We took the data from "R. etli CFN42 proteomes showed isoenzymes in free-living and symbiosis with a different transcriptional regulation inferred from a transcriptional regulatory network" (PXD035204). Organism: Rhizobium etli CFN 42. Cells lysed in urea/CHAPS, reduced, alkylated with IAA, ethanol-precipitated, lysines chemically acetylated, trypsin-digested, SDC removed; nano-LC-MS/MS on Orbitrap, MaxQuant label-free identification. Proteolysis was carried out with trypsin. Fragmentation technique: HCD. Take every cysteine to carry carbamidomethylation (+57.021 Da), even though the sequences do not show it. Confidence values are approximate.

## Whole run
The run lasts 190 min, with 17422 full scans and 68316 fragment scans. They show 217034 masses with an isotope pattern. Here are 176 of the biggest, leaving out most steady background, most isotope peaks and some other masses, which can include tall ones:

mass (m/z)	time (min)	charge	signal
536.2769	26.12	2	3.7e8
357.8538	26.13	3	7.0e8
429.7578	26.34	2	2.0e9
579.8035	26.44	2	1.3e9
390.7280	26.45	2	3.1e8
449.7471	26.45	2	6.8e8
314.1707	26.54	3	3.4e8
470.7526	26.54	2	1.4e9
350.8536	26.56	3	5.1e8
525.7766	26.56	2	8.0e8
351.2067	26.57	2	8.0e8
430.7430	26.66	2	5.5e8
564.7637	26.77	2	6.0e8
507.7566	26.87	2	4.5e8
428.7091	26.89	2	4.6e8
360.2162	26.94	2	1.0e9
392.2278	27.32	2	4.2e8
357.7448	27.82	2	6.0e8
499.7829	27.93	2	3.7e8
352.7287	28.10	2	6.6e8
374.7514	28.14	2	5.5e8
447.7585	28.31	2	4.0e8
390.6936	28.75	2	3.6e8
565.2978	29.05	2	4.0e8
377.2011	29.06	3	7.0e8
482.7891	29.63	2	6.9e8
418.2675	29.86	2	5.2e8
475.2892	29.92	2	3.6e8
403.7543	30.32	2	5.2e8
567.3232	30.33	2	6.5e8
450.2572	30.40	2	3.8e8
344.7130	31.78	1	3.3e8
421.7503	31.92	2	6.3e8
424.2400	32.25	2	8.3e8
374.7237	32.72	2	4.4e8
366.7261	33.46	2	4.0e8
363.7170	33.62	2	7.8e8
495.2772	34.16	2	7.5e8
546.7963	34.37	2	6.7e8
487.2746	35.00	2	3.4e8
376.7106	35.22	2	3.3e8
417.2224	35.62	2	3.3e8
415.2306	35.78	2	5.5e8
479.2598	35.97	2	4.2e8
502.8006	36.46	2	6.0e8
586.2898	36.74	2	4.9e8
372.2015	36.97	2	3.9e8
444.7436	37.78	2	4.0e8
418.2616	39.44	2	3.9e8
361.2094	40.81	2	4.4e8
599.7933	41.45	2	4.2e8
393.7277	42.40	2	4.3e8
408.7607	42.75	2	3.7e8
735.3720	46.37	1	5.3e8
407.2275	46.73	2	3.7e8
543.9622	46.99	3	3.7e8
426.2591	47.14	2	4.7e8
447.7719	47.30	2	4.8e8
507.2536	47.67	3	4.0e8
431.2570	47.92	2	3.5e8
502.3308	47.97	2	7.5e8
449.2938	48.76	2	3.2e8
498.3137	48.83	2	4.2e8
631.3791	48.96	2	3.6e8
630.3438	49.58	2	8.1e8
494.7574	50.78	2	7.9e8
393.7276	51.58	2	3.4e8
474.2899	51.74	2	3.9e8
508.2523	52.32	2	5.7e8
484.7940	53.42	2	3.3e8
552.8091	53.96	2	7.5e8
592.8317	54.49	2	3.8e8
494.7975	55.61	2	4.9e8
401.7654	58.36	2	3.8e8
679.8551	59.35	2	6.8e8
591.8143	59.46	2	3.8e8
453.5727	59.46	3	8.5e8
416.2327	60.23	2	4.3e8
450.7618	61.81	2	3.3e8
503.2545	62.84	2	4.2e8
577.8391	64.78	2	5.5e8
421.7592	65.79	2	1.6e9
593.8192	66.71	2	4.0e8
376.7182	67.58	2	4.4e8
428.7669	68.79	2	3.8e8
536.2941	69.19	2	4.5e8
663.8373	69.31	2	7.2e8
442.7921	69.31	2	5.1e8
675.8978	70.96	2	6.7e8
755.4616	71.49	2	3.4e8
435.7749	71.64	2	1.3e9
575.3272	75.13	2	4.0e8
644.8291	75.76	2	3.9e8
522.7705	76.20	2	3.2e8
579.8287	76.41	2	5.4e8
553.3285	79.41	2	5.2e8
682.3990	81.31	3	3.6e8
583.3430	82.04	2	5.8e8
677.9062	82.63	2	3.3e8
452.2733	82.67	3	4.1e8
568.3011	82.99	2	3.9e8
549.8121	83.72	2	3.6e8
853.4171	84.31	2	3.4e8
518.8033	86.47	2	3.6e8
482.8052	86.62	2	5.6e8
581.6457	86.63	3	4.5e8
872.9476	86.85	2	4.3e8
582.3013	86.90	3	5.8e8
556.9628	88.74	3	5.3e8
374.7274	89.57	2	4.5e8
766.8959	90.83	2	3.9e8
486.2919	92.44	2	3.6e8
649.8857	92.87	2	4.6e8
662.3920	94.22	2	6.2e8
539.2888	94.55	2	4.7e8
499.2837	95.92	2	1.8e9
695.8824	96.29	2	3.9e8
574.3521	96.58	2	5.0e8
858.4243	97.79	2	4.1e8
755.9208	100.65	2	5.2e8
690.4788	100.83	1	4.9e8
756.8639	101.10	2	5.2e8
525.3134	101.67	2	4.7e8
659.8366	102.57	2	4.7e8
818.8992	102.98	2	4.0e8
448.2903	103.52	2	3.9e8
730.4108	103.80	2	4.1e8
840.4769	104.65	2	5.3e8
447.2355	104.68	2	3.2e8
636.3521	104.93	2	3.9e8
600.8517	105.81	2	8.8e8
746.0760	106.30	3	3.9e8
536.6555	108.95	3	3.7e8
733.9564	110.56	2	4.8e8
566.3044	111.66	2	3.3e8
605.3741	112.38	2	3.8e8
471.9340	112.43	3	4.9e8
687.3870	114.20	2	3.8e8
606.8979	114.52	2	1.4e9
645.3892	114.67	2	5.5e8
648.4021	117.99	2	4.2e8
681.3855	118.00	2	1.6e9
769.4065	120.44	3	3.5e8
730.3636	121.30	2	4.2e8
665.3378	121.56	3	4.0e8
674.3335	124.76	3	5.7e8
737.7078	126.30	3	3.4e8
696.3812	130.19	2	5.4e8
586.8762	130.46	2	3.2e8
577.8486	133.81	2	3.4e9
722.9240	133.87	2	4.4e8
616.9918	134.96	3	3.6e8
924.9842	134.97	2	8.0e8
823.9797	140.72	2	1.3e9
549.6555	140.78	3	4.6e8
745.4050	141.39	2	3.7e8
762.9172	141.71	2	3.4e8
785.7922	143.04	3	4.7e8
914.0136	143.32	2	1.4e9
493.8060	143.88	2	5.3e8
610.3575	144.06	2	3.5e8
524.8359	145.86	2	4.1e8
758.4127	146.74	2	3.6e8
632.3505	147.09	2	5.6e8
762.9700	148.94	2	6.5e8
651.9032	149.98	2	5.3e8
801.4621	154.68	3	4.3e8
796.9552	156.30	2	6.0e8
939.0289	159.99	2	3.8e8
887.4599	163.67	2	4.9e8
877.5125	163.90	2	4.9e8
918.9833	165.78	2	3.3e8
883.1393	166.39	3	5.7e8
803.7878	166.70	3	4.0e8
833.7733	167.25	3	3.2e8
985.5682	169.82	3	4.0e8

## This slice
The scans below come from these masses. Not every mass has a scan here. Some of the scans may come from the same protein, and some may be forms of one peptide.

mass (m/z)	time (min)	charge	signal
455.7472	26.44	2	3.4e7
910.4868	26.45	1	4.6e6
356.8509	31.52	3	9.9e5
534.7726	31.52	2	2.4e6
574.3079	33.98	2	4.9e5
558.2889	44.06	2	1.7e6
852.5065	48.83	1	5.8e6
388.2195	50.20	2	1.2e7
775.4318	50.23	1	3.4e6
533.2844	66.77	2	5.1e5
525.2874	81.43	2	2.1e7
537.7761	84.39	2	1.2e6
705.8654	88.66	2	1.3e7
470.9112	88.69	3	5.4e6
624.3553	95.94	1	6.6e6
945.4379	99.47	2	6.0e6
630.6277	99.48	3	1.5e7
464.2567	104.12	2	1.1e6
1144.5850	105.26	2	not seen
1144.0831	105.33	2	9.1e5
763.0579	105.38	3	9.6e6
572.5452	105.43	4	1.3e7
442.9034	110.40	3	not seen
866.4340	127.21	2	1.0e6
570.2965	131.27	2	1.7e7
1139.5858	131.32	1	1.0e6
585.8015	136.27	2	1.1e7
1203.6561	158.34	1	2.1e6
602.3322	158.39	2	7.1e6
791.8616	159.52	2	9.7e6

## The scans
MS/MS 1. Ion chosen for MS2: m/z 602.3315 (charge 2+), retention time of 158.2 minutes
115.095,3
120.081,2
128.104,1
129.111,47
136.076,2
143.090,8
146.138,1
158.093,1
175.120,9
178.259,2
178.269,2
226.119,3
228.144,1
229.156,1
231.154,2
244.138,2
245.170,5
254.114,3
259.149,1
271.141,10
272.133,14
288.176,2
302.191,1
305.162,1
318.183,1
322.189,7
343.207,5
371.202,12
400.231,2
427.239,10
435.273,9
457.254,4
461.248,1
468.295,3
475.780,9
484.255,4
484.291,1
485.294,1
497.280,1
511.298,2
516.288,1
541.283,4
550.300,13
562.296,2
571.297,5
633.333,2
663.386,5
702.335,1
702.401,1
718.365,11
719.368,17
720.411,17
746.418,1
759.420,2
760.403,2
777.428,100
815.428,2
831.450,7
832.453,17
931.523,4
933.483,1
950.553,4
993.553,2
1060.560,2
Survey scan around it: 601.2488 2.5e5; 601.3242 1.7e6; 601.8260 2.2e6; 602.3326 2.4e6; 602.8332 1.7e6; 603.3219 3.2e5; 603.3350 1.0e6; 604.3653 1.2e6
Ions assigned:
m/z 175.120: y1
m/z 322.189: y2
m/z 435.273: y3
m/z 550.300: y4
m/z 663.386: y5
m/z 720.411: y6
m/z 777.428: y7
m/z 271.141: b3
m/z 427.239: b4
m/z 541.283: b6
m/z 158.093: y1-NH3
m/z 305.162: y2-NH3
m/z 702.401: y6-H2O
m/z 759.420: y7-H2O
m/z 760.403: y7-NH3
m/z 254.114: b3-NH3
m/z 228.144: int(AR)
m/z 120.081: Imm-F
Ranked matches:
* QAARGGIDLFR | 99%
Source protein: a variant or close relative of Pyruvate carboxylase (pyc, Q2K340)

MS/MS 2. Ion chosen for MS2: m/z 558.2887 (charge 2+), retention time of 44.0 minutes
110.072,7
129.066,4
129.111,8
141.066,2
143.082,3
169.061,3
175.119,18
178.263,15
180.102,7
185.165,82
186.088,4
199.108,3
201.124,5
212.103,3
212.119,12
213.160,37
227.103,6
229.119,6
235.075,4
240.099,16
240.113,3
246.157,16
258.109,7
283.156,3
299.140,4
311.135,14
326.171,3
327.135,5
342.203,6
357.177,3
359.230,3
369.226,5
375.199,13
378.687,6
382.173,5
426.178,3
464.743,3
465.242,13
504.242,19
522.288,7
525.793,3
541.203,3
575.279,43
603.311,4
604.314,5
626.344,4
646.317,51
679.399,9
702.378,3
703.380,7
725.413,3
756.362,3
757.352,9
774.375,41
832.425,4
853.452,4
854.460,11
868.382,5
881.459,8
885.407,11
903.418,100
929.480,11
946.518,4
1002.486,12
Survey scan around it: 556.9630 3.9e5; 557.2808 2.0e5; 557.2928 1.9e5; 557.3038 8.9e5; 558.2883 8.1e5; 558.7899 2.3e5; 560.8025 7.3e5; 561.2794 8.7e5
Ions assigned:
m/z 175.119: y1
m/z 246.157: y2
m/z 375.199: y3
m/z 504.242: y4
m/z 575.279: y5
m/z 646.317: y6
m/z 774.375: y7
m/z 903.418: y8
m/z 1002.486: y9
m/z 213.160: b2
m/z 342.203: b3
m/z 756.362: y7-H2O
m/z 757.352: y7-NH3
m/z 378.687: y7-H2O(2+)
m/z 885.407: y8-H2O
m/z 185.165: a2
m/z 143.082: int(AA)
m/z 201.124: int(VE-CO)
m/z 229.119: int(VE)
m/z 240.099: int(EQ-H2O)
m/z 258.109: int(EQ)
m/z 357.177: int(VEQ)
Ranked matches:
* LVEQAAEEAR | 99%
Source protein: HTH-type transcriptional regulator TtuA (RHE_CH01122, Q2KB57)

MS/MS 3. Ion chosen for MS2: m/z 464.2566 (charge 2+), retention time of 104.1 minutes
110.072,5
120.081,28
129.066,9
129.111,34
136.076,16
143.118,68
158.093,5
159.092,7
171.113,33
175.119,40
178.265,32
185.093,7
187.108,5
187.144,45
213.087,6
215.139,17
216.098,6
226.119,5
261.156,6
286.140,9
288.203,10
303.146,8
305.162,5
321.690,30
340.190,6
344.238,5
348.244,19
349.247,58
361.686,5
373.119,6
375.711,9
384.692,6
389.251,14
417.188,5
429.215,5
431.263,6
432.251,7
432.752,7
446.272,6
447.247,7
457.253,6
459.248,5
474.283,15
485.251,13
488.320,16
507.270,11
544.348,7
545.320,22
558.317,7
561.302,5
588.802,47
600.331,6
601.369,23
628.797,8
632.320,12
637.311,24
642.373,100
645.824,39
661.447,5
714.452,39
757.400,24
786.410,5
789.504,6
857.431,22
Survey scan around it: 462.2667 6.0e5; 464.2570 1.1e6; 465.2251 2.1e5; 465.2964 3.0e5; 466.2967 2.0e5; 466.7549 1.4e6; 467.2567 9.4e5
Ions assigned:
m/z 175.119: y1
m/z 288.203: y2
m/z 474.283: y3
m/z 545.320: y4
m/z 642.373: y5
m/z 321.690: y5(2+)
m/z 757.400: y6
m/z 171.113: b2
m/z 286.140: b3
m/z 158.093: y1-NH3
m/z 457.253: y3-NH3
m/z 143.118: a2
m/z 159.092: Imm-W
Ranked matches:
* GLDPAWIR | 99%
Source protein: Pyruvate carboxylase (pyc, Q2K340)

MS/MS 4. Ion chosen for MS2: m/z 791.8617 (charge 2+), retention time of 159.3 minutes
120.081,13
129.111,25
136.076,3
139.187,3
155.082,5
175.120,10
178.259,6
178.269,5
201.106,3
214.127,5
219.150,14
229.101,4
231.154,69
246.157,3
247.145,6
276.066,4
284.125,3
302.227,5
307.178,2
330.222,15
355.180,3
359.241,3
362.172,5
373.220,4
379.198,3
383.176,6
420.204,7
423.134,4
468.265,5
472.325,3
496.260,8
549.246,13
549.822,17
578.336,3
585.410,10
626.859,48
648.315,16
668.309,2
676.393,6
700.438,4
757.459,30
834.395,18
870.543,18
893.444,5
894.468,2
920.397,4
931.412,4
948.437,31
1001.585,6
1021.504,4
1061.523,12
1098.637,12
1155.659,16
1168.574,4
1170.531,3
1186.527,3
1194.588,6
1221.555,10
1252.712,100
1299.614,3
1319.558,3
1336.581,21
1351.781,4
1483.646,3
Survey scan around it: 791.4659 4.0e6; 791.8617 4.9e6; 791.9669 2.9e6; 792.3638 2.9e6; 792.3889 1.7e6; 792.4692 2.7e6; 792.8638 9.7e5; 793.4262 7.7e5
Ions assigned:
m/z 175.120: y1
m/z 420.204: y3
m/z 549.246: y4
m/z 648.315: y5
m/z 834.395: y6
m/z 948.437: y7
m/z 1061.523: y8
m/z 1221.555: y9
m/z 1336.581: y10
m/z 1483.646: y11
m/z 247.145: b2
m/z 362.172: b3
m/z 931.412: y7-NH3
m/z 1319.558: y10-NH3
m/z 219.150: a2
m/z 423.134: int(FDC)
m/z 120.081: Imm-F
Ranked matches:
* VFDCLNWVENMR | 99%
Source protein: Pyruvate carboxylase (pyc, Q2K340)

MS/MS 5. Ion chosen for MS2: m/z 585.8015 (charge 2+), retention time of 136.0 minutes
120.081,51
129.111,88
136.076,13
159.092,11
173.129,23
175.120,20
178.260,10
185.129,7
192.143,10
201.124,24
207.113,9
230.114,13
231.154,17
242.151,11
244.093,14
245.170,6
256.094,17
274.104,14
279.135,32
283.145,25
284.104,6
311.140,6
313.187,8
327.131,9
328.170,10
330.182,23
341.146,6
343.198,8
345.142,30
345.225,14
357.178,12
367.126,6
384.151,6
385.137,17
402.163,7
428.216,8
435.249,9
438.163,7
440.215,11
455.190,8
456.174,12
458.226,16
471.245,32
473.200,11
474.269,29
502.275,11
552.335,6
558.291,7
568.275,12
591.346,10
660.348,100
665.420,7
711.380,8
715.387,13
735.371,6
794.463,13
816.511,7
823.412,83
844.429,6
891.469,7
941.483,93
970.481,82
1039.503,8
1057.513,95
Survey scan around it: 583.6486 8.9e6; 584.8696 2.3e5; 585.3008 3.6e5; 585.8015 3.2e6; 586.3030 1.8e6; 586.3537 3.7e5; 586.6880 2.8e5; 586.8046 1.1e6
Ions assigned:
m/z 175.120: y1
m/z 345.225: y3
m/z 474.269: y4
m/z 660.348: y5
m/z 823.412: y6
m/z 970.481: y7
m/z 1057.513: y8
m/z 201.124: b2
m/z 1039.503: y8-H2O
m/z 330.182: b3-H2O
m/z 173.129: a2
m/z 283.145: int(FY-CO)
m/z 311.140: int(FY)
m/z 120.081: Imm-F
m/z 136.076: Imm-Y
m/z 159.092: Imm-W
Ranked matches:
* ISFYWEAVR | 99%
Source protein: Pyruvate carboxylase (pyc, Q2K340)

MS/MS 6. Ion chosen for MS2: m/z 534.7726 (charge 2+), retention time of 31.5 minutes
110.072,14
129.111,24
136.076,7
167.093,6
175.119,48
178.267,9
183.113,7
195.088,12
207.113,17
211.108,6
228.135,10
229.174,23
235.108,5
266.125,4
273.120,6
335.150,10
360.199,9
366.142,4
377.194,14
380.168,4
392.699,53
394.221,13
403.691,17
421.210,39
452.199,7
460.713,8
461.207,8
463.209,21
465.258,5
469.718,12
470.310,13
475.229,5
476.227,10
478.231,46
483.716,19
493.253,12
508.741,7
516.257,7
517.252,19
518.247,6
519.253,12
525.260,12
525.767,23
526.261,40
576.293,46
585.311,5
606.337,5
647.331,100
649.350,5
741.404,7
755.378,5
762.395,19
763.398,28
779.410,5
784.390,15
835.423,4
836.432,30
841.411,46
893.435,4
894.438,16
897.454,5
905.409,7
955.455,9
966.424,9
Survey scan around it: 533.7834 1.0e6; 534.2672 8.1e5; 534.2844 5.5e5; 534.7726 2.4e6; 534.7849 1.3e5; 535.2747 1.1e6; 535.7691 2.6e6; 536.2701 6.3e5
Ions assigned:
m/z 175.119: y1
m/z 335.150: y2
m/z 463.209: y3
m/z 576.293: y4
m/z 647.331: y5
m/z 784.390: y6
m/z 392.699: y6(2+)
m/z 841.411: y7
m/z 421.210: y7(2+)
m/z 955.455: y8
m/z 478.231: y8(2+)
m/z 228.135: b2
m/z 493.253: b5
m/z 606.337: b6
m/z 469.718: y8-NH3(2+)
m/z 211.108: b2-NH3
m/z 476.227: b5-NH3
m/z 465.258: a5
m/z 525.767: parent-H2O(2+)
m/z 526.261: parent-NH3(2+)
m/z 167.093: int(GH-CO)
m/z 195.088: int(GH)
m/z 266.125: int(GHA)
m/z 380.168: int(NGHA)
m/z 110.072: Imm-H
Ranked matches:
* LNGHALQCR | 99%
Source protein: Pyruvate carboxylase (pyc, Q2K340)

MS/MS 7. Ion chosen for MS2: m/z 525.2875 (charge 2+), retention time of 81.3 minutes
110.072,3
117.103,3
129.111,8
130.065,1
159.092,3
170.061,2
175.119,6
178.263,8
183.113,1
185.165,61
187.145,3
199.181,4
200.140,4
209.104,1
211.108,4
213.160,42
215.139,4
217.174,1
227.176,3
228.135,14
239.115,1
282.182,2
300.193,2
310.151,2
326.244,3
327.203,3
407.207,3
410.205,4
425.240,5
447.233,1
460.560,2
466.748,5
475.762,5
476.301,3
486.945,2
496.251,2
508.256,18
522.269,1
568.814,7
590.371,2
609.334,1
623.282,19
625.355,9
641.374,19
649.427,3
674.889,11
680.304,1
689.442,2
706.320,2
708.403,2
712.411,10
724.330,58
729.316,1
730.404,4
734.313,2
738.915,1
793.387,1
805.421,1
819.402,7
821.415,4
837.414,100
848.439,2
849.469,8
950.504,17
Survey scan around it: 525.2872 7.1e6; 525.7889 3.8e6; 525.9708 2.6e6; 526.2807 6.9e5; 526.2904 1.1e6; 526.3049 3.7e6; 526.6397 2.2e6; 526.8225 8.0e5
Ions assigned:
m/z 175.119: y1
m/z 407.207: y3
m/z 508.256: y4
m/z 623.282: y5
m/z 724.330: y6
m/z 837.414: y7
m/z 950.504: y8
m/z 213.160: b2
m/z 326.244: b3
m/z 706.320: y6-H2O
m/z 819.402: y7-H2O
m/z 410.205: y7-H2O(2+)
m/z 466.748: y8-H2O(2+)
m/z 625.355: b6-H2O
m/z 185.165: a2
m/z 187.145: int(LT-CO)
m/z 199.181: int(LL-CO)
m/z 215.139: int(LT)
m/z 227.176: int(LL)
Ranked matches:
* VLLTDTTMR | 99%
Source protein: Pyruvate carboxylase (pyc, Q2K340)
Probable second peptide in the scan: VQVLSVTHAPQVAAR (3+, m/z 525.97): b2 228.135, b3 327.203, y6 641.374, y7 712.411, y8 849.469

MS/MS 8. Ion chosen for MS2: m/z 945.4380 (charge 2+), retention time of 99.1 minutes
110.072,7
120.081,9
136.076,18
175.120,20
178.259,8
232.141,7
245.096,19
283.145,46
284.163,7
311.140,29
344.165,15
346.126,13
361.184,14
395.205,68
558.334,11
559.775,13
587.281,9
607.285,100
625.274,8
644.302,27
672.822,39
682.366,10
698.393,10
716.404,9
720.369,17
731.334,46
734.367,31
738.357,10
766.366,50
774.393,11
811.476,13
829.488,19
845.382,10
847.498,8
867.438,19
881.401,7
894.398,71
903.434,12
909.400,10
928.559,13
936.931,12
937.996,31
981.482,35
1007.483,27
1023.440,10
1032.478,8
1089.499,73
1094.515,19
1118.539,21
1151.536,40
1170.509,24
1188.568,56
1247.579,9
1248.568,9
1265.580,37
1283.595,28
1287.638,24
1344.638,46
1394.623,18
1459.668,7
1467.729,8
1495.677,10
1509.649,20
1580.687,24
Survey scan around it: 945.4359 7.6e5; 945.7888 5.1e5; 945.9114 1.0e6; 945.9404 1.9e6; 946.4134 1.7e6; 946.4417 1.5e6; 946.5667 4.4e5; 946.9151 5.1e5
Ions assigned:
m/z 175.120: y1
m/z 232.141: y2
m/z 395.205: y3
m/z 607.285: y5
m/z 720.369: y6
m/z 867.438: y7
m/z 981.482: y8
m/z 1118.539: y9
m/z 559.775: y9(2+)
m/z 1247.579: y10
m/z 1344.638: y11
m/z 672.822: y11(2+)
m/z 1459.668: y12
m/z 845.382: y14(2+)
m/z 909.400: b8
m/z 1023.440: b9
m/z 1170.509: b10
m/z 1283.595: b11
m/z 1495.677: b13
m/z 284.163: b3-H2O
m/z 1265.580: b11-H2O
m/z 881.401: a8
m/z 936.931: parent-NH3(2+)
m/z 346.126: int(TED)
m/z 625.274: int(PEHNF)
m/z 738.357: int(PEHNFI)
m/z 110.072: Imm-H
m/z 120.081: Imm-F
m/z 136.076: Imm-Y
Ranked matches:
* VTTEDPEHNFIPDYGR | 99%
Source protein: Pyruvate carboxylase (pyc, Q2K340)
Probable second peptide in the scan: YFADENGSIYSGPEGER (2+, m/z 945.91): b2 311.140, y3 361.184, y5 587.281, y6 644.302, y7 731.334, y8 894.398, y9 1007.483, y10 1094.515, y11 1151.536, y13 1394.623, y14 1509.649, y15 1580.687

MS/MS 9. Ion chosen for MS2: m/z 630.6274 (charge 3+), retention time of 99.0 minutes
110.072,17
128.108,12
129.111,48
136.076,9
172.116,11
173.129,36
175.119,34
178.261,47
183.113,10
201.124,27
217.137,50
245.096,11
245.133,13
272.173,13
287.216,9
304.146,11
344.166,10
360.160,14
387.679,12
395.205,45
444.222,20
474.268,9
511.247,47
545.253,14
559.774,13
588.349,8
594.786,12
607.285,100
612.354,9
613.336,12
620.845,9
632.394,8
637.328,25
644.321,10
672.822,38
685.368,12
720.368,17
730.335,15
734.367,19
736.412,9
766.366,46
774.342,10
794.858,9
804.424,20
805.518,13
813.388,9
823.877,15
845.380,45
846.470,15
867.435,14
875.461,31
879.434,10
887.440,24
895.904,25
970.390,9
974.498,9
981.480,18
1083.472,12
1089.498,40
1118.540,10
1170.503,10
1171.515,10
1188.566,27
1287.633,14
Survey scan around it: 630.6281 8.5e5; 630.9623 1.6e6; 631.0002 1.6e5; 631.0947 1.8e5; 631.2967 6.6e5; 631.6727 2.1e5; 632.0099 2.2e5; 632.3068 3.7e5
Same neutral mass as scan 8, in a different charge state and at about the same time. Shared peaks include scan 8's y5, y6, y7, y8, y9, y9(2+), y11(2+) and y14(2+).
Ions assigned:
m/z 175.119: y1
m/z 395.205: y3
m/z 607.285: y5
m/z 304.146: y5(2+)
m/z 720.368: y6
m/z 867.435: y7
m/z 981.480: y8
m/z 1118.540: y9
m/z 559.774: y9(2+)
m/z 672.822: y11(2+)
m/z 730.335: y12(2+)
m/z 794.858: y13(2+)
m/z 845.380: y14(2+)
m/z 895.904: y15(2+)
m/z 201.124: b2
m/z 1170.503: b10
m/z 183.113: b2-H2O
m/z 173.129: a2
m/z 110.072: Imm-H
m/z 136.076: Imm-Y
m/z 1171.515: b10 iso1
Ranked matches:
* VTTEDPEHNFIPDYGR | 99%
Source protein: Pyruvate carboxylase (pyc, Q2K340)
Probable second peptide in the scan: MLDPM[Oxidation]VVGEEHYEVAR (3+, m/z 630.96): b2 245.133, b3 360.160, y4 474.268, y5 637.328, y9 1089.498, y10 1188.566, y11 1287.633

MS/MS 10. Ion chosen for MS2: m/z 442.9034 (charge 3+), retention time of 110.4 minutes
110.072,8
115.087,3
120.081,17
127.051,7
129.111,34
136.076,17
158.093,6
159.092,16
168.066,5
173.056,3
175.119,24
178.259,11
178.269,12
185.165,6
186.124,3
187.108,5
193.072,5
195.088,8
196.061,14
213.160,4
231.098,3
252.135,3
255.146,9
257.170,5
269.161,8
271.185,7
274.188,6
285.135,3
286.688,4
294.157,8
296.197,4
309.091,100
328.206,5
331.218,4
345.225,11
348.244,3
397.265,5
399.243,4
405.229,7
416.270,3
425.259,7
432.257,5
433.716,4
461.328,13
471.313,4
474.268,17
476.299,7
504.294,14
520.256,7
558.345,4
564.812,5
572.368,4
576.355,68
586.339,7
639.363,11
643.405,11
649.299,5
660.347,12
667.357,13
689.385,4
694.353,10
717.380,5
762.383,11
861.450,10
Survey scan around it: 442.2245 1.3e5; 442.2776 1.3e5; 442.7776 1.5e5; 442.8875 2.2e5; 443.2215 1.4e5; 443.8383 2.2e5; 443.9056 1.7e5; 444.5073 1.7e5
Against scan 5, this peptide measures about 156.10 Da heavier. The peaks in common include scan 5's y1, y3, y4 and y5.
Ions assigned:
m/z 175.119: y1
m/z 274.188: y2
m/z 345.225: y3
m/z 474.268: y4
m/z 660.347: y5
m/z 504.294: b4
m/z 667.357: b5
m/z 158.093: y1-NH3
m/z 520.256: y8-H2O(2+)
m/z 476.299: a4
m/z 639.363: a5
m/z 120.081: Imm-F
m/z 136.076: Imm-Y
m/z 159.092: Imm-W
Ranked matches:
* RISFYWEAVR | 98%
Source protein: Pyruvate carboxylase (pyc, Q2K340)
Probable second peptide in the scan: GDVGHVLEDMVR (3+, m/z 442.89): b2 173.056, y3 405.229, y5 649.299, y6 762.383, y7 861.450

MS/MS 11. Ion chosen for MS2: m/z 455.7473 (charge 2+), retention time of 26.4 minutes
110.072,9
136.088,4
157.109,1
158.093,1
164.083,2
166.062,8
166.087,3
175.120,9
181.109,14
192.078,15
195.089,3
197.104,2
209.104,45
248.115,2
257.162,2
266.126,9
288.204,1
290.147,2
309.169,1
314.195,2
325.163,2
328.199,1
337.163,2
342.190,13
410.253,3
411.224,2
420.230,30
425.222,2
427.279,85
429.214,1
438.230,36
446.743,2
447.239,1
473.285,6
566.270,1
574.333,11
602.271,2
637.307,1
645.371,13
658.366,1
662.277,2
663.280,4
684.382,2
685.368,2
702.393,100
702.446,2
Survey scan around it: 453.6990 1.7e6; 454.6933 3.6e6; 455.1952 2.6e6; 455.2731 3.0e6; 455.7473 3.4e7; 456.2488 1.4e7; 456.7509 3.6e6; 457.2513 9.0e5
Ions assigned:
m/z 175.120: y1
m/z 473.285: y5
m/z 574.333: y6
m/z 645.371: y7
m/z 702.393: y8
m/z 420.230: y9(2+)
m/z 209.104: b2
m/z 266.126: b3
m/z 337.163: b4
m/z 566.270: b7
m/z 637.307: b8
m/z 157.109: y1-H2O
m/z 158.093: y1-NH3
m/z 257.162: y2-NH3
m/z 328.199: y3-NH3
m/z 684.382: y8-H2O
m/z 685.368: y8-NH3
m/z 411.224: y9-H2O(2+)
m/z 181.109: a2
m/z 309.169: a4
m/z 446.743: parent-H2O(2+)
m/z 447.239: parent-NH3(2+)
m/z 195.089: int(HG)
m/z 110.072: Imm-H
Ranked matches:
* AHGATGAAVR | 99%
Source protein: Pyruvate carboxylase (pyc, Q2K340)

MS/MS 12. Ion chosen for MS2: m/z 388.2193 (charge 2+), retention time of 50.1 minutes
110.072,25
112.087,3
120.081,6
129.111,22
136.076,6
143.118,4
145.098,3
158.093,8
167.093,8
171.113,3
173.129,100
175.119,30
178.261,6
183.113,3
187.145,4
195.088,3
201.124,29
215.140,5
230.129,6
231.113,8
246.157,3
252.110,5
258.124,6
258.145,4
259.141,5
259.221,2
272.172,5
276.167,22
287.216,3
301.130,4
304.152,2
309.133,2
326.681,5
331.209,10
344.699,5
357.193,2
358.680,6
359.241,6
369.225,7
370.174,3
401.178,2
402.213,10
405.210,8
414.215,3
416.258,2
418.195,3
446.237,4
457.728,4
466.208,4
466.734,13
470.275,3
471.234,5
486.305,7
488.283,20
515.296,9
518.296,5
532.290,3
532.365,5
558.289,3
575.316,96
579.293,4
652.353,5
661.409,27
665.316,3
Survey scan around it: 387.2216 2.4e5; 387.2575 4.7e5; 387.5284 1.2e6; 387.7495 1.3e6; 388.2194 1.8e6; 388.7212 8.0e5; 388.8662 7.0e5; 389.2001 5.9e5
Ions assigned:
m/z 175.119: y1
m/z 276.167: y2
m/z 405.210: y3
m/z 518.296: y4
m/z 575.316: y5
m/z 201.124: b2
m/z 258.145: b3
m/z 158.093: y1-NH3
m/z 259.141: y2-NH3
m/z 558.289: y5-NH3
m/z 183.113: b2-H2O
m/z 173.129: a2
m/z 143.118: int(LG-CO)
m/z 171.113: int(LG)
m/z 112.087: Imm-R-NH3
Ranked matches:
* SLGLETR | 99%
Source protein: Pyruvate carboxylase (pyc, Q2K340)

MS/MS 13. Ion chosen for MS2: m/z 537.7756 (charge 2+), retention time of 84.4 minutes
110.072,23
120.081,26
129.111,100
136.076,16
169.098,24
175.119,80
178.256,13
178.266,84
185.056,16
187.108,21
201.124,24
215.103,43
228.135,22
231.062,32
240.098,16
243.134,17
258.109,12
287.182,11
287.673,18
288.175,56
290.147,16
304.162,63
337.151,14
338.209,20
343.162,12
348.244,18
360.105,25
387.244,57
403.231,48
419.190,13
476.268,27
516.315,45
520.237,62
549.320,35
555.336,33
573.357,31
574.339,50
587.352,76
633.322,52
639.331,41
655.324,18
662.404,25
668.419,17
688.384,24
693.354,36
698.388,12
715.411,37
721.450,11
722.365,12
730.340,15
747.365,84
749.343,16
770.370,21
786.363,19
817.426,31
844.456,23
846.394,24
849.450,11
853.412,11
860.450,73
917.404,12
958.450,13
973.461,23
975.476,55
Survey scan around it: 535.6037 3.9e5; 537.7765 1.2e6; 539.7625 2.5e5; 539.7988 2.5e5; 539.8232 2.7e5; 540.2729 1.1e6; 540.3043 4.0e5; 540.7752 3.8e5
Ions assigned:
m/z 175.119: y1
m/z 304.162: y2
m/z 419.190: y3
m/z 520.237: y4
m/z 633.322: y5
m/z 747.365: y6
m/z 860.450: y7
m/z 975.476: y8
m/z 215.103: b2
m/z 730.340: y6-NH3
m/z 958.450: y8-NH3
m/z 639.331: b6-NH3
m/z 187.108: a2
m/z 343.162: int(DLN)
Ranked matches:
* VDLNLTDER | 99%
Source protein: HTH-type transcriptional regulator TtuA (RHE_CH01122, Q2KB57)

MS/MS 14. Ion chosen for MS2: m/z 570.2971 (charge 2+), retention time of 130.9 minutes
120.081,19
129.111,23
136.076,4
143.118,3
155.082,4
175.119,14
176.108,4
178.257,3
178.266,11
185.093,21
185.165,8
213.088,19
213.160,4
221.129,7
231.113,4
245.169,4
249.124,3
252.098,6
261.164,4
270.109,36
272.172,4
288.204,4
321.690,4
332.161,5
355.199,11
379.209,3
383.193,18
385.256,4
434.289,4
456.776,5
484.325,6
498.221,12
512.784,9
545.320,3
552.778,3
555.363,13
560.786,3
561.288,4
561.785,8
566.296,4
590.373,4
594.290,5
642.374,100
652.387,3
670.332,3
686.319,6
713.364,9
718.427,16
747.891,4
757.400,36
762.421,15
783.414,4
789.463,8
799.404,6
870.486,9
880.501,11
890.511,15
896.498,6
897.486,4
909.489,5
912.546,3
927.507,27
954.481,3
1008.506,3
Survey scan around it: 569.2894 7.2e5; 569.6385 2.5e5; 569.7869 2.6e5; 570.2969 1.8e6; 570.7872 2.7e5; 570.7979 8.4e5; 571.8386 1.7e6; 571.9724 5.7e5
Relative to scan 3, this peptide measures about 212.08 Da heavier. The peaks in common include scan 3's y1, y2, y4, y5, y5(2+) and y6. Shifted by that mass: scan 3's b2 to 383.193 (b4 here), b3 to 498.221 (b5 here).
Ions assigned:
m/z 175.119: y1
m/z 288.204: y2
m/z 545.320: y4
m/z 642.374: y5
m/z 321.690: y5(2+)
m/z 757.400: y6
m/z 870.486: y7
m/z 927.507: y8
m/z 512.784: y9(2+)
m/z 213.088: b2
m/z 270.109: b3
m/z 383.193: b4
m/z 498.221: b5
m/z 909.489: y8-H2O
m/z 252.098: b3-H2O
m/z 185.093: a2
m/z 355.199: a4
m/z 561.288: parent-H2O(2+)
m/z 561.785: parent-NH3(2+)
m/z 155.082: int(PG)
Ranked matches:
* DPGLDPAWIR | 99%
Source protein: Pyruvate carboxylase (pyc, Q2K340)

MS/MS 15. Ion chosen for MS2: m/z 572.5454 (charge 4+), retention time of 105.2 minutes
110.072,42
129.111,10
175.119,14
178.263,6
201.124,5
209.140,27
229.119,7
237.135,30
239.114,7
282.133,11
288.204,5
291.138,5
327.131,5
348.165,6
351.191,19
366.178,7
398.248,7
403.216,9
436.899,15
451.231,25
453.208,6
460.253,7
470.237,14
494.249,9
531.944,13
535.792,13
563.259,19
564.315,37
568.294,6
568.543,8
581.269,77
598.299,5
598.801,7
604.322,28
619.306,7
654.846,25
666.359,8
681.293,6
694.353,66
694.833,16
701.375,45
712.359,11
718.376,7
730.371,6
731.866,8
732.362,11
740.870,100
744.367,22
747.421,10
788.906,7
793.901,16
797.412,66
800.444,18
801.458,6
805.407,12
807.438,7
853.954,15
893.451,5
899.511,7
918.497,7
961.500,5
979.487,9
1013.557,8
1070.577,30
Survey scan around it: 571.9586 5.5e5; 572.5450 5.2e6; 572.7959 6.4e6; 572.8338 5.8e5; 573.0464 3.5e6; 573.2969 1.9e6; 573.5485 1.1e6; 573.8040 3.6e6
Ions assigned:
m/z 175.119: y1
m/z 451.231: y3
m/z 564.315: y4
m/z 701.375: y5
m/z 351.191: y5(2+)
m/z 800.444: y6
m/z 899.511: y7
m/z 1013.557: y8
m/z 1070.577: y9
m/z 535.792: y9(2+)
m/z 604.322: y10(2+)
m/z 403.216: y10(3+)
m/z 654.846: y11(2+)
m/z 436.899: y11(3+)
m/z 712.359: y12(2+)
m/z 740.870: y13(2+)
m/z 494.249: y13(3+)
m/z 797.412: y14(2+)
m/z 531.944: y14(3+)
m/z 853.954: y15(2+)
m/z 961.500: y17(2+)
m/z 237.135: b2
m/z 366.178: b3
m/z 453.208: b4
m/z 581.269: b5
m/z 291.138: b5(2+)
m/z 694.353: b6
m/z 807.438: b7
m/z 979.487: b9
m/z 694.833: b13(2+)
m/z 744.367: b14(2+)
m/z 793.901: b15(2+)
m/z 731.866: y13-H2O(2+)
m/z 732.362: y13-NH3(2+)
m/z 788.906: y14-NH3(2+)
m/z 348.165: b3-H2O
m/z 563.259: b5-H2O
m/z 282.133: b5-H2O(2+)
m/z 209.140: a2
m/z 666.359: a6
m/z 568.294: parent-NH3(4+)
m/z 201.124: int(VE-CO)
m/z 229.119: int(VE)
m/z 239.114: int(TH)
m/z 110.072: Imm-H
m/z 568.543: parent-NH3(4+) iso1
Ranked matches:
* HVESQILGDTHGNVVHLFER | 99%
Source protein: Pyruvate carboxylase (pyc, Q2K340)

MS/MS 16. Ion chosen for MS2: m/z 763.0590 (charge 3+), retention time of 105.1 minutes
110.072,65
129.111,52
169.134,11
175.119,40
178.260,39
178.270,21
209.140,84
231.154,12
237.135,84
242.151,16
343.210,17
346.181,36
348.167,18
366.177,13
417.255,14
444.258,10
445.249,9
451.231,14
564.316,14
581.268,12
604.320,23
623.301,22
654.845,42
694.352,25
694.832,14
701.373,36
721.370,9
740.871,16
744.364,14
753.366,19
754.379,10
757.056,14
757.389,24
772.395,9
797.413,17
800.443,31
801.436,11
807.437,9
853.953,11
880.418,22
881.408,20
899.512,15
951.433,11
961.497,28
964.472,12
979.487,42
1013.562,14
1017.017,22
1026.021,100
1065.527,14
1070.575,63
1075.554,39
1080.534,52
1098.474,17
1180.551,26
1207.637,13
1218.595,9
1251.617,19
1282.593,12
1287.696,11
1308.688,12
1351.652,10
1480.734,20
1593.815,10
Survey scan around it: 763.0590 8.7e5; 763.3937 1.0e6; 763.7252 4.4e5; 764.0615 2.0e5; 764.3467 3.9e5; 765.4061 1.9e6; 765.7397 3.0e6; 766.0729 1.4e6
Same neutral mass as scan 15, at another charge and at about the same time. The peaks in common include that scan's y8, y9, y10(2+), y11(2+), y13(2+), y14(2+), y15(2+) and y17(2+).
Ions assigned:
m/z 175.119: y1
m/z 451.231: y3
m/z 564.316: y4
m/z 701.373: y5
m/z 800.443: y6
m/z 899.512: y7
m/z 1013.562: y8
m/z 1070.575: y9
m/z 1207.637: y10
m/z 604.320: y10(2+)
m/z 1308.688: y11
m/z 654.845: y11(2+)
m/z 1480.734: y13
m/z 740.871: y13(2+)
m/z 1593.815: y14
m/z 797.413: y14(2+)
m/z 853.953: y15(2+)
m/z 961.497: y17(2+)
m/z 1026.021: y18(2+)
m/z 1075.554: y19(2+)
m/z 237.135: b2
m/z 366.177: b3
m/z 581.268: b5
m/z 694.352: b6
m/z 807.437: b7
m/z 979.487: b9
m/z 1080.534: b10
m/z 694.832: b13(2+)
m/z 744.364: b14(2+)
m/z 1017.017: y18-H2O(2+)
m/z 348.167: b3-H2O
m/z 209.140: a2
m/z 757.056: parent-H2O(3+)
m/z 757.389: parent-NH3(3+)
m/z 242.151: int(QI)
m/z 110.072: Imm-H
Ranked matches:
* HVESQILGDTHGNVVHLFER | 99%
Source protein: Pyruvate carboxylase (pyc, Q2K340)

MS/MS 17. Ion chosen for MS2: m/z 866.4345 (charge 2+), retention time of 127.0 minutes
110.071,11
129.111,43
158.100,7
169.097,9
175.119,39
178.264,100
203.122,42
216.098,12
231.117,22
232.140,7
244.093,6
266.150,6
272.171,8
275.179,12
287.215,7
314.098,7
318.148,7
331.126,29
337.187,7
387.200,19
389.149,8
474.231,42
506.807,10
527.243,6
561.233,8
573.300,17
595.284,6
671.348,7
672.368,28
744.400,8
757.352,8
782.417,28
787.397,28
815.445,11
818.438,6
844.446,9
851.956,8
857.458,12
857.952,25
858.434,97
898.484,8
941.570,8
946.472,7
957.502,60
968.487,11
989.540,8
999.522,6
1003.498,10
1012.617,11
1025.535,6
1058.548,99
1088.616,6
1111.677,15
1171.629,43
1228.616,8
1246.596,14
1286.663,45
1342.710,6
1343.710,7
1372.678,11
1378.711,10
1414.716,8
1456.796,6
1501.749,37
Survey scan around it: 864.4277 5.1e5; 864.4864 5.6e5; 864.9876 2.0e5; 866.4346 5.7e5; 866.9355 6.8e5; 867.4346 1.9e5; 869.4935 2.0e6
Ions assigned:
m/z 175.119: y1
m/z 387.200: y3
m/z 474.231: y4
m/z 573.300: y5
m/z 672.368: y6
m/z 787.397: y7
m/z 858.434: y8
m/z 957.502: y9
m/z 1058.548: y10
m/z 1171.629: y11
m/z 1286.663: y12
m/z 1414.716: y13
m/z 1501.749: y14
m/z 231.117: b2
m/z 318.148: b3
m/z 561.233: b5
m/z 757.352: b7-H2O
m/z 203.122: a2
m/z 216.098: int(SQ)
m/z 244.093: int(QD)
m/z 331.126: int(SQD)
Ranked matches:
* MVSQDLTVADVVSPDR | 99%
Source protein: Pyruvate carboxylase (pyc, Q2K340)

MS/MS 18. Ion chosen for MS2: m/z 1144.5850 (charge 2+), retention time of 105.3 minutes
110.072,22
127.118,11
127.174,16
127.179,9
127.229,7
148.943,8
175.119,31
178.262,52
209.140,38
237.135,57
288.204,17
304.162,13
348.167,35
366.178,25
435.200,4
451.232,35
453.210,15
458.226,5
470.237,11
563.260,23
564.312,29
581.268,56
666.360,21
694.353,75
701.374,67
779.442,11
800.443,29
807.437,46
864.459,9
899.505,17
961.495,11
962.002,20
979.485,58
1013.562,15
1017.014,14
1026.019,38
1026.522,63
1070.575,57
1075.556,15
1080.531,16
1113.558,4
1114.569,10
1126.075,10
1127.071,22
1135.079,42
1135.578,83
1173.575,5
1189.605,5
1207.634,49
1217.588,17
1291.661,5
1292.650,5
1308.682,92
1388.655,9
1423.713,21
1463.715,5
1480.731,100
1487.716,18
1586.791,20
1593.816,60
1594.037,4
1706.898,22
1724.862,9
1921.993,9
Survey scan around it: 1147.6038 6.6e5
Ions assigned:
m/z 175.119: y1
m/z 304.162: y2
m/z 451.232: y3
m/z 564.312: y4
m/z 701.374: y5
m/z 800.443: y6
m/z 899.505: y7
m/z 1013.562: y8
m/z 1070.575: y9
m/z 1207.634: y10
m/z 1308.682: y11
m/z 1423.713: y12
m/z 1480.731: y13
m/z 1593.816: y14
m/z 1706.898: y15
m/z 1921.993: y17
m/z 961.495: y17(2+)
m/z 1026.019: y18(2+)
m/z 1075.556: y19(2+)
m/z 237.135: b2
m/z 366.178: b3
m/z 453.210: b4
m/z 581.268: b5
m/z 694.353: b6
m/z 807.437: b7
m/z 864.459: b8
m/z 979.485: b9
m/z 1080.531: b10
m/z 1217.588: b11
m/z 1388.655: b13
m/z 1487.716: b14
m/z 1586.791: b15
m/z 1291.661: y11-NH3
m/z 1463.715: y13-NH3
m/z 1017.014: y18-H2O(2+)
m/z 348.167: b3-H2O
m/z 435.200: b4-H2O
m/z 563.260: b5-H2O
m/z 209.140: a2
m/z 666.360: a6
m/z 779.442: a7
m/z 1189.605: a11
m/z 1135.079: parent-H2O(2+)
m/z 1135.578: parent-NH3(2+)
m/z 458.226: int(ESQI)
m/z 110.072: Imm-H
m/z 962.002: y17(2+) iso1
m/z 1026.522: y18(2+) iso1
Ranked matches:
* HVESQILGDTHGNVVHLFER as its M+1 isotope | 99%
Source protein: Pyruvate carboxylase (pyc, Q2K340)

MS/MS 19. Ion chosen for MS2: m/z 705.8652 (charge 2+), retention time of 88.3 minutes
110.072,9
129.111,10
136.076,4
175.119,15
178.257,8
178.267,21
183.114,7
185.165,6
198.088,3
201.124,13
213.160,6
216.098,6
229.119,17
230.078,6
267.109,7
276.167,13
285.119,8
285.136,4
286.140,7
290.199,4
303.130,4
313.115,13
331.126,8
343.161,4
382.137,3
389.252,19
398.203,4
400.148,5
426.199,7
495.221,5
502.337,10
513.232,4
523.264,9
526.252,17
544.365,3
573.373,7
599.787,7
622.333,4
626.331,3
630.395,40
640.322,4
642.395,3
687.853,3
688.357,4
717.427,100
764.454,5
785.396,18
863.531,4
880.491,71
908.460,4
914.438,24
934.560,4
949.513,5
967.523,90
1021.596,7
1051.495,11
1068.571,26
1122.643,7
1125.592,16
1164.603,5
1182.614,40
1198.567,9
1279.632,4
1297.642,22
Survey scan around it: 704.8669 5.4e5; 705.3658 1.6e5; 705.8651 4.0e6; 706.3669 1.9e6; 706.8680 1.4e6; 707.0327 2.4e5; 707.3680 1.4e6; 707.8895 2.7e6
Ions assigned:
m/z 175.119: y1
m/z 276.167: y2
m/z 389.252: y3
m/z 502.337: y4
m/z 573.373: y5
m/z 630.395: y6
m/z 717.427: y7
m/z 880.491: y8
m/z 967.523: y9
m/z 1068.571: y10
m/z 1125.592: y11
m/z 1182.614: y12
m/z 1297.642: y13
m/z 229.119: b2
m/z 286.140: b3
m/z 343.161: b4
m/z 949.513: y9-H2O
m/z 1164.603: y12-H2O
m/z 1279.632: y13-H2O
m/z 640.322: y13-H2O(2+)
m/z 426.199: b5-H2O
m/z 513.232: b6-H2O
m/z 201.124: a2
m/z 198.088: int(GGT-H2O)
m/z 216.098: int(GGT)
m/z 230.078: int(DGG)
m/z 303.130: int(GGTS)
m/z 331.126: int(DGGT)
m/z 136.076: Imm-Y
Ranked matches:
* LDGGTSYSGAIITR | 99%
Source protein: Pyruvate carboxylase (pyc, Q2K340)

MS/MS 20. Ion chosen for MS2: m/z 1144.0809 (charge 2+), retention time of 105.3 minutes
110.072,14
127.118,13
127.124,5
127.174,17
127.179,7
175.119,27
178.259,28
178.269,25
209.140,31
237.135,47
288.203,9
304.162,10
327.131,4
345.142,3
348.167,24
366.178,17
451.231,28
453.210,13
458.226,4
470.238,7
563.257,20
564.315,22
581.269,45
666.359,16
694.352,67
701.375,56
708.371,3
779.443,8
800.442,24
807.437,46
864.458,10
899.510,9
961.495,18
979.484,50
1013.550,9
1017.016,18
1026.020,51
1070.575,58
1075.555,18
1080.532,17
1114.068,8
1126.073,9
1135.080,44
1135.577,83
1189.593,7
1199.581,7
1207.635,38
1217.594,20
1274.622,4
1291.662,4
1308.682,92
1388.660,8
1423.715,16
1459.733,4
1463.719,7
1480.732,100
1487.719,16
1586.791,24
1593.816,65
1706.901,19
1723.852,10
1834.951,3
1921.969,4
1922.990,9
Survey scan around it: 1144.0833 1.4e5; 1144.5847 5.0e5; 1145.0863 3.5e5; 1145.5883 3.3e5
Same neutral mass as scan 15, at another charge and at about the same time. Recurring here: that scan's y3, y4, y5, y6, y7, y8, y9 and y17(2+).
Ions assigned:
m/z 175.119: y1
m/z 304.162: y2
m/z 451.231: y3
m/z 564.315: y4
m/z 701.375: y5
m/z 800.442: y6
m/z 899.510: y7
m/z 1013.550: y8
m/z 1070.575: y9
m/z 1207.635: y10
m/z 1308.682: y11
m/z 1423.715: y12
m/z 1480.732: y13
m/z 1593.816: y14
m/z 1706.901: y15
m/z 1834.951: y16
m/z 961.495: y17(2+)
m/z 1026.020: y18(2+)
m/z 1075.555: y19(2+)
m/z 237.135: b2
m/z 366.178: b3
m/z 453.210: b4
m/z 581.269: b5
m/z 694.352: b6
m/z 807.437: b7
m/z 864.458: b8
m/z 979.484: b9
m/z 1080.532: b10
m/z 1217.594: b11
m/z 1274.622: b12
m/z 1388.660: b13
m/z 1487.719: b14
m/z 1586.791: b15
m/z 1723.852: b16
m/z 1291.662: y11-NH3
m/z 1017.016: y18-H2O(2+)
m/z 348.167: b3-H2O
m/z 563.257: b5-H2O
m/z 1199.581: b11-H2O
m/z 209.140: a2
m/z 666.359: a6
m/z 779.443: a7
m/z 1189.593: a11
m/z 1459.733: a14
m/z 1135.080: parent-H2O(2+)
m/z 1135.577: parent-NH3(2+)
m/z 327.131: int(ESQ-H2O)
m/z 345.142: int(ESQ)
m/z 458.226: int(ESQI)
m/z 110.072: Imm-H
Ranked matches:
* HVESQILGDTHGNVVHLFER | 99%
Source protein: Pyruvate carboxylase (pyc, Q2K340)

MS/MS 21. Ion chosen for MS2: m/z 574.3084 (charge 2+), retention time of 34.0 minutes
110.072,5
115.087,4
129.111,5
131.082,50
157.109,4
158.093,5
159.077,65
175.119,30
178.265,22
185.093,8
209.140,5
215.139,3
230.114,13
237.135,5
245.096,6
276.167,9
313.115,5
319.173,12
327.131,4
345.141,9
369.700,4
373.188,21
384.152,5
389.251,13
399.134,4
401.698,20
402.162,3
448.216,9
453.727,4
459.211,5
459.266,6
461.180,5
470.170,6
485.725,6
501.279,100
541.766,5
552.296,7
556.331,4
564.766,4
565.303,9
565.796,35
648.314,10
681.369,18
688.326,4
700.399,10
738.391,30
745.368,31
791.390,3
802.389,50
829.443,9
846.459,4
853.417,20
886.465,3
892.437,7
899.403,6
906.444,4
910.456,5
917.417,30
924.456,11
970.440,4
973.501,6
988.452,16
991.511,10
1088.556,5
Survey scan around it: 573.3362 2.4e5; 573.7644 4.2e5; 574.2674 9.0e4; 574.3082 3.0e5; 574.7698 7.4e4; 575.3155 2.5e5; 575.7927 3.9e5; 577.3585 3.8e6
Ions assigned:
m/z 175.119: y1
m/z 319.173: y3
m/z 448.216: y4
m/z 791.390: y7
m/z 892.437: y8
m/z 991.511: y9
m/z 700.399: b6
m/z 829.443: b7
m/z 886.465: b8
m/z 973.501: b9
m/z 157.109: y1-H2O
m/z 158.093: y1-NH3
m/z 565.303: parent-H2O(2+)
m/z 565.796: parent-NH3(2+)
Ranked matches:
* RVTLTEEGSR | 99%
Source protein: HTH-type transcriptional regulator TtuA (RHE_CH01122, Q2KB57)

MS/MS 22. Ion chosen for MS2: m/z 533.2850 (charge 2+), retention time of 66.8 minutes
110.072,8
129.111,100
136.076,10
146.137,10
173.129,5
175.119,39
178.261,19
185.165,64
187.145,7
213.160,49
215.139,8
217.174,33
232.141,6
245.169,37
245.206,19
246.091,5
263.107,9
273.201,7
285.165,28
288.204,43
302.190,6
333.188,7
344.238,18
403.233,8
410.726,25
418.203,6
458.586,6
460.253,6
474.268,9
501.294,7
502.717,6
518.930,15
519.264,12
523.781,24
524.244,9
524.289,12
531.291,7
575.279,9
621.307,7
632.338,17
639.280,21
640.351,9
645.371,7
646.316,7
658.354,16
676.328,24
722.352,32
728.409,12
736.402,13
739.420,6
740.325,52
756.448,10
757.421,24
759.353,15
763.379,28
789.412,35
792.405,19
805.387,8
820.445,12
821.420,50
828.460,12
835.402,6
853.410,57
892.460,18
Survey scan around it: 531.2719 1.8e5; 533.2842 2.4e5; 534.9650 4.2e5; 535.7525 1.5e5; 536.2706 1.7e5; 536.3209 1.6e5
Relative to scan 7, the neutral mass is about 15.99 Da heavier. The peaks in common include scan 7's b2 and y1. Moved by the same mass: scan 7's y5 to 639.280, y6 to 740.325, y7 to 853.410.
Ions assigned:
m/z 175.119: y1
m/z 639.280: y5
m/z 740.325: y6
m/z 853.410: y7
m/z 213.160: b2
m/z 460.253: y4-CH4SO
m/z 575.279: y5-CH4SO
m/z 676.328: y6-CH4SO
m/z 789.412: y7-CH4SO
m/z 835.402: y7-H2O
m/z 418.203: y7-H2O(2+)
m/z 185.165: a2
Ranked matches:
* VLLTDTTM[Oxidation]R | 99%
Source protein: Pyruvate carboxylase (pyc, Q2K340)

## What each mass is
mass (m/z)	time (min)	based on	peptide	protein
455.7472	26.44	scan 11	AHGATGAAVR	pyc
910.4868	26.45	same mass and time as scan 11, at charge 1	AHGATGAAVR	pyc
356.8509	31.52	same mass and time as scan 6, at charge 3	LNGHALQCR	pyc
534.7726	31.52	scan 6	LNGHALQCR	pyc
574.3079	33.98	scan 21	RVTLTEEGSR	HTH-type transcriptional regulator TtuA (Q2KB57)
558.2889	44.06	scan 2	LVEQAAEEAR	HTH-type transcriptional regulator TtuA (Q2KB57)
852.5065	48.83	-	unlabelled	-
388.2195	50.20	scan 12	SLGLETR	pyc
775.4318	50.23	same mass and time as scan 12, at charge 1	SLGLETR	pyc
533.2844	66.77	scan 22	VLLTDTTM[Oxidation]R	pyc
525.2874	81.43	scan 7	VLLTDTTMR	pyc
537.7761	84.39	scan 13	VDLNLTDER	HTH-type transcriptional regulator TtuA (Q2KB57)
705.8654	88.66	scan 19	LDGGTSYSGAIITR	pyc
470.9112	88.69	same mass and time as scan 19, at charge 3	LDGGTSYSGAIITR	pyc
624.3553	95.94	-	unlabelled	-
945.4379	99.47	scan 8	VTTEDPEHNFIPDYGR	pyc
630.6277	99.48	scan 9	VTTEDPEHNFIPDYGR	pyc
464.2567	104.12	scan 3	GLDPAWIR	pyc
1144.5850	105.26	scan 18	HVESQILGDTHGNVVHLFER as its M+1 isotope	pyc
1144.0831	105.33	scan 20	HVESQILGDTHGNVVHLFER	pyc
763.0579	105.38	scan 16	HVESQILGDTHGNVVHLFER	pyc
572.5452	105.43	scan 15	HVESQILGDTHGNVVHLFER	pyc
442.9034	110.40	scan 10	RISFYWEAVR	pyc
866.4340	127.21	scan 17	MVSQDLTVADVVSPDR	pyc
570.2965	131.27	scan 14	DPGLDPAWIR	pyc
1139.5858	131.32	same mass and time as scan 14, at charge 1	DPGLDPAWIR	pyc
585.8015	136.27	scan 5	ISFYWEAVR	pyc
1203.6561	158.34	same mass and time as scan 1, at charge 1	QAARGGIDLFR	a variant or close relative of pyc
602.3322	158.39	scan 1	QAARGGIDLFR	a variant or close relative of pyc
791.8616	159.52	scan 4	VFDCLNWVENMR	pyc

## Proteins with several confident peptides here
- Scans 1, 3, 4, 5, 6, 7, 8, 9, 10, 11, 12, 14, 15, 16, 17, 18, 19, 20 and 22: 14 peptides of Pyruvate carboxylase (pyc, Q2K340) or of its close relatives.
- Scans 2, 13 and 21: 3 peptides of HTH-type transcriptional regulator TtuA (RHE_CH01122, Q2KB57). These scans cover residues 59-68, 79-88 and 127-135 of its 306 residues.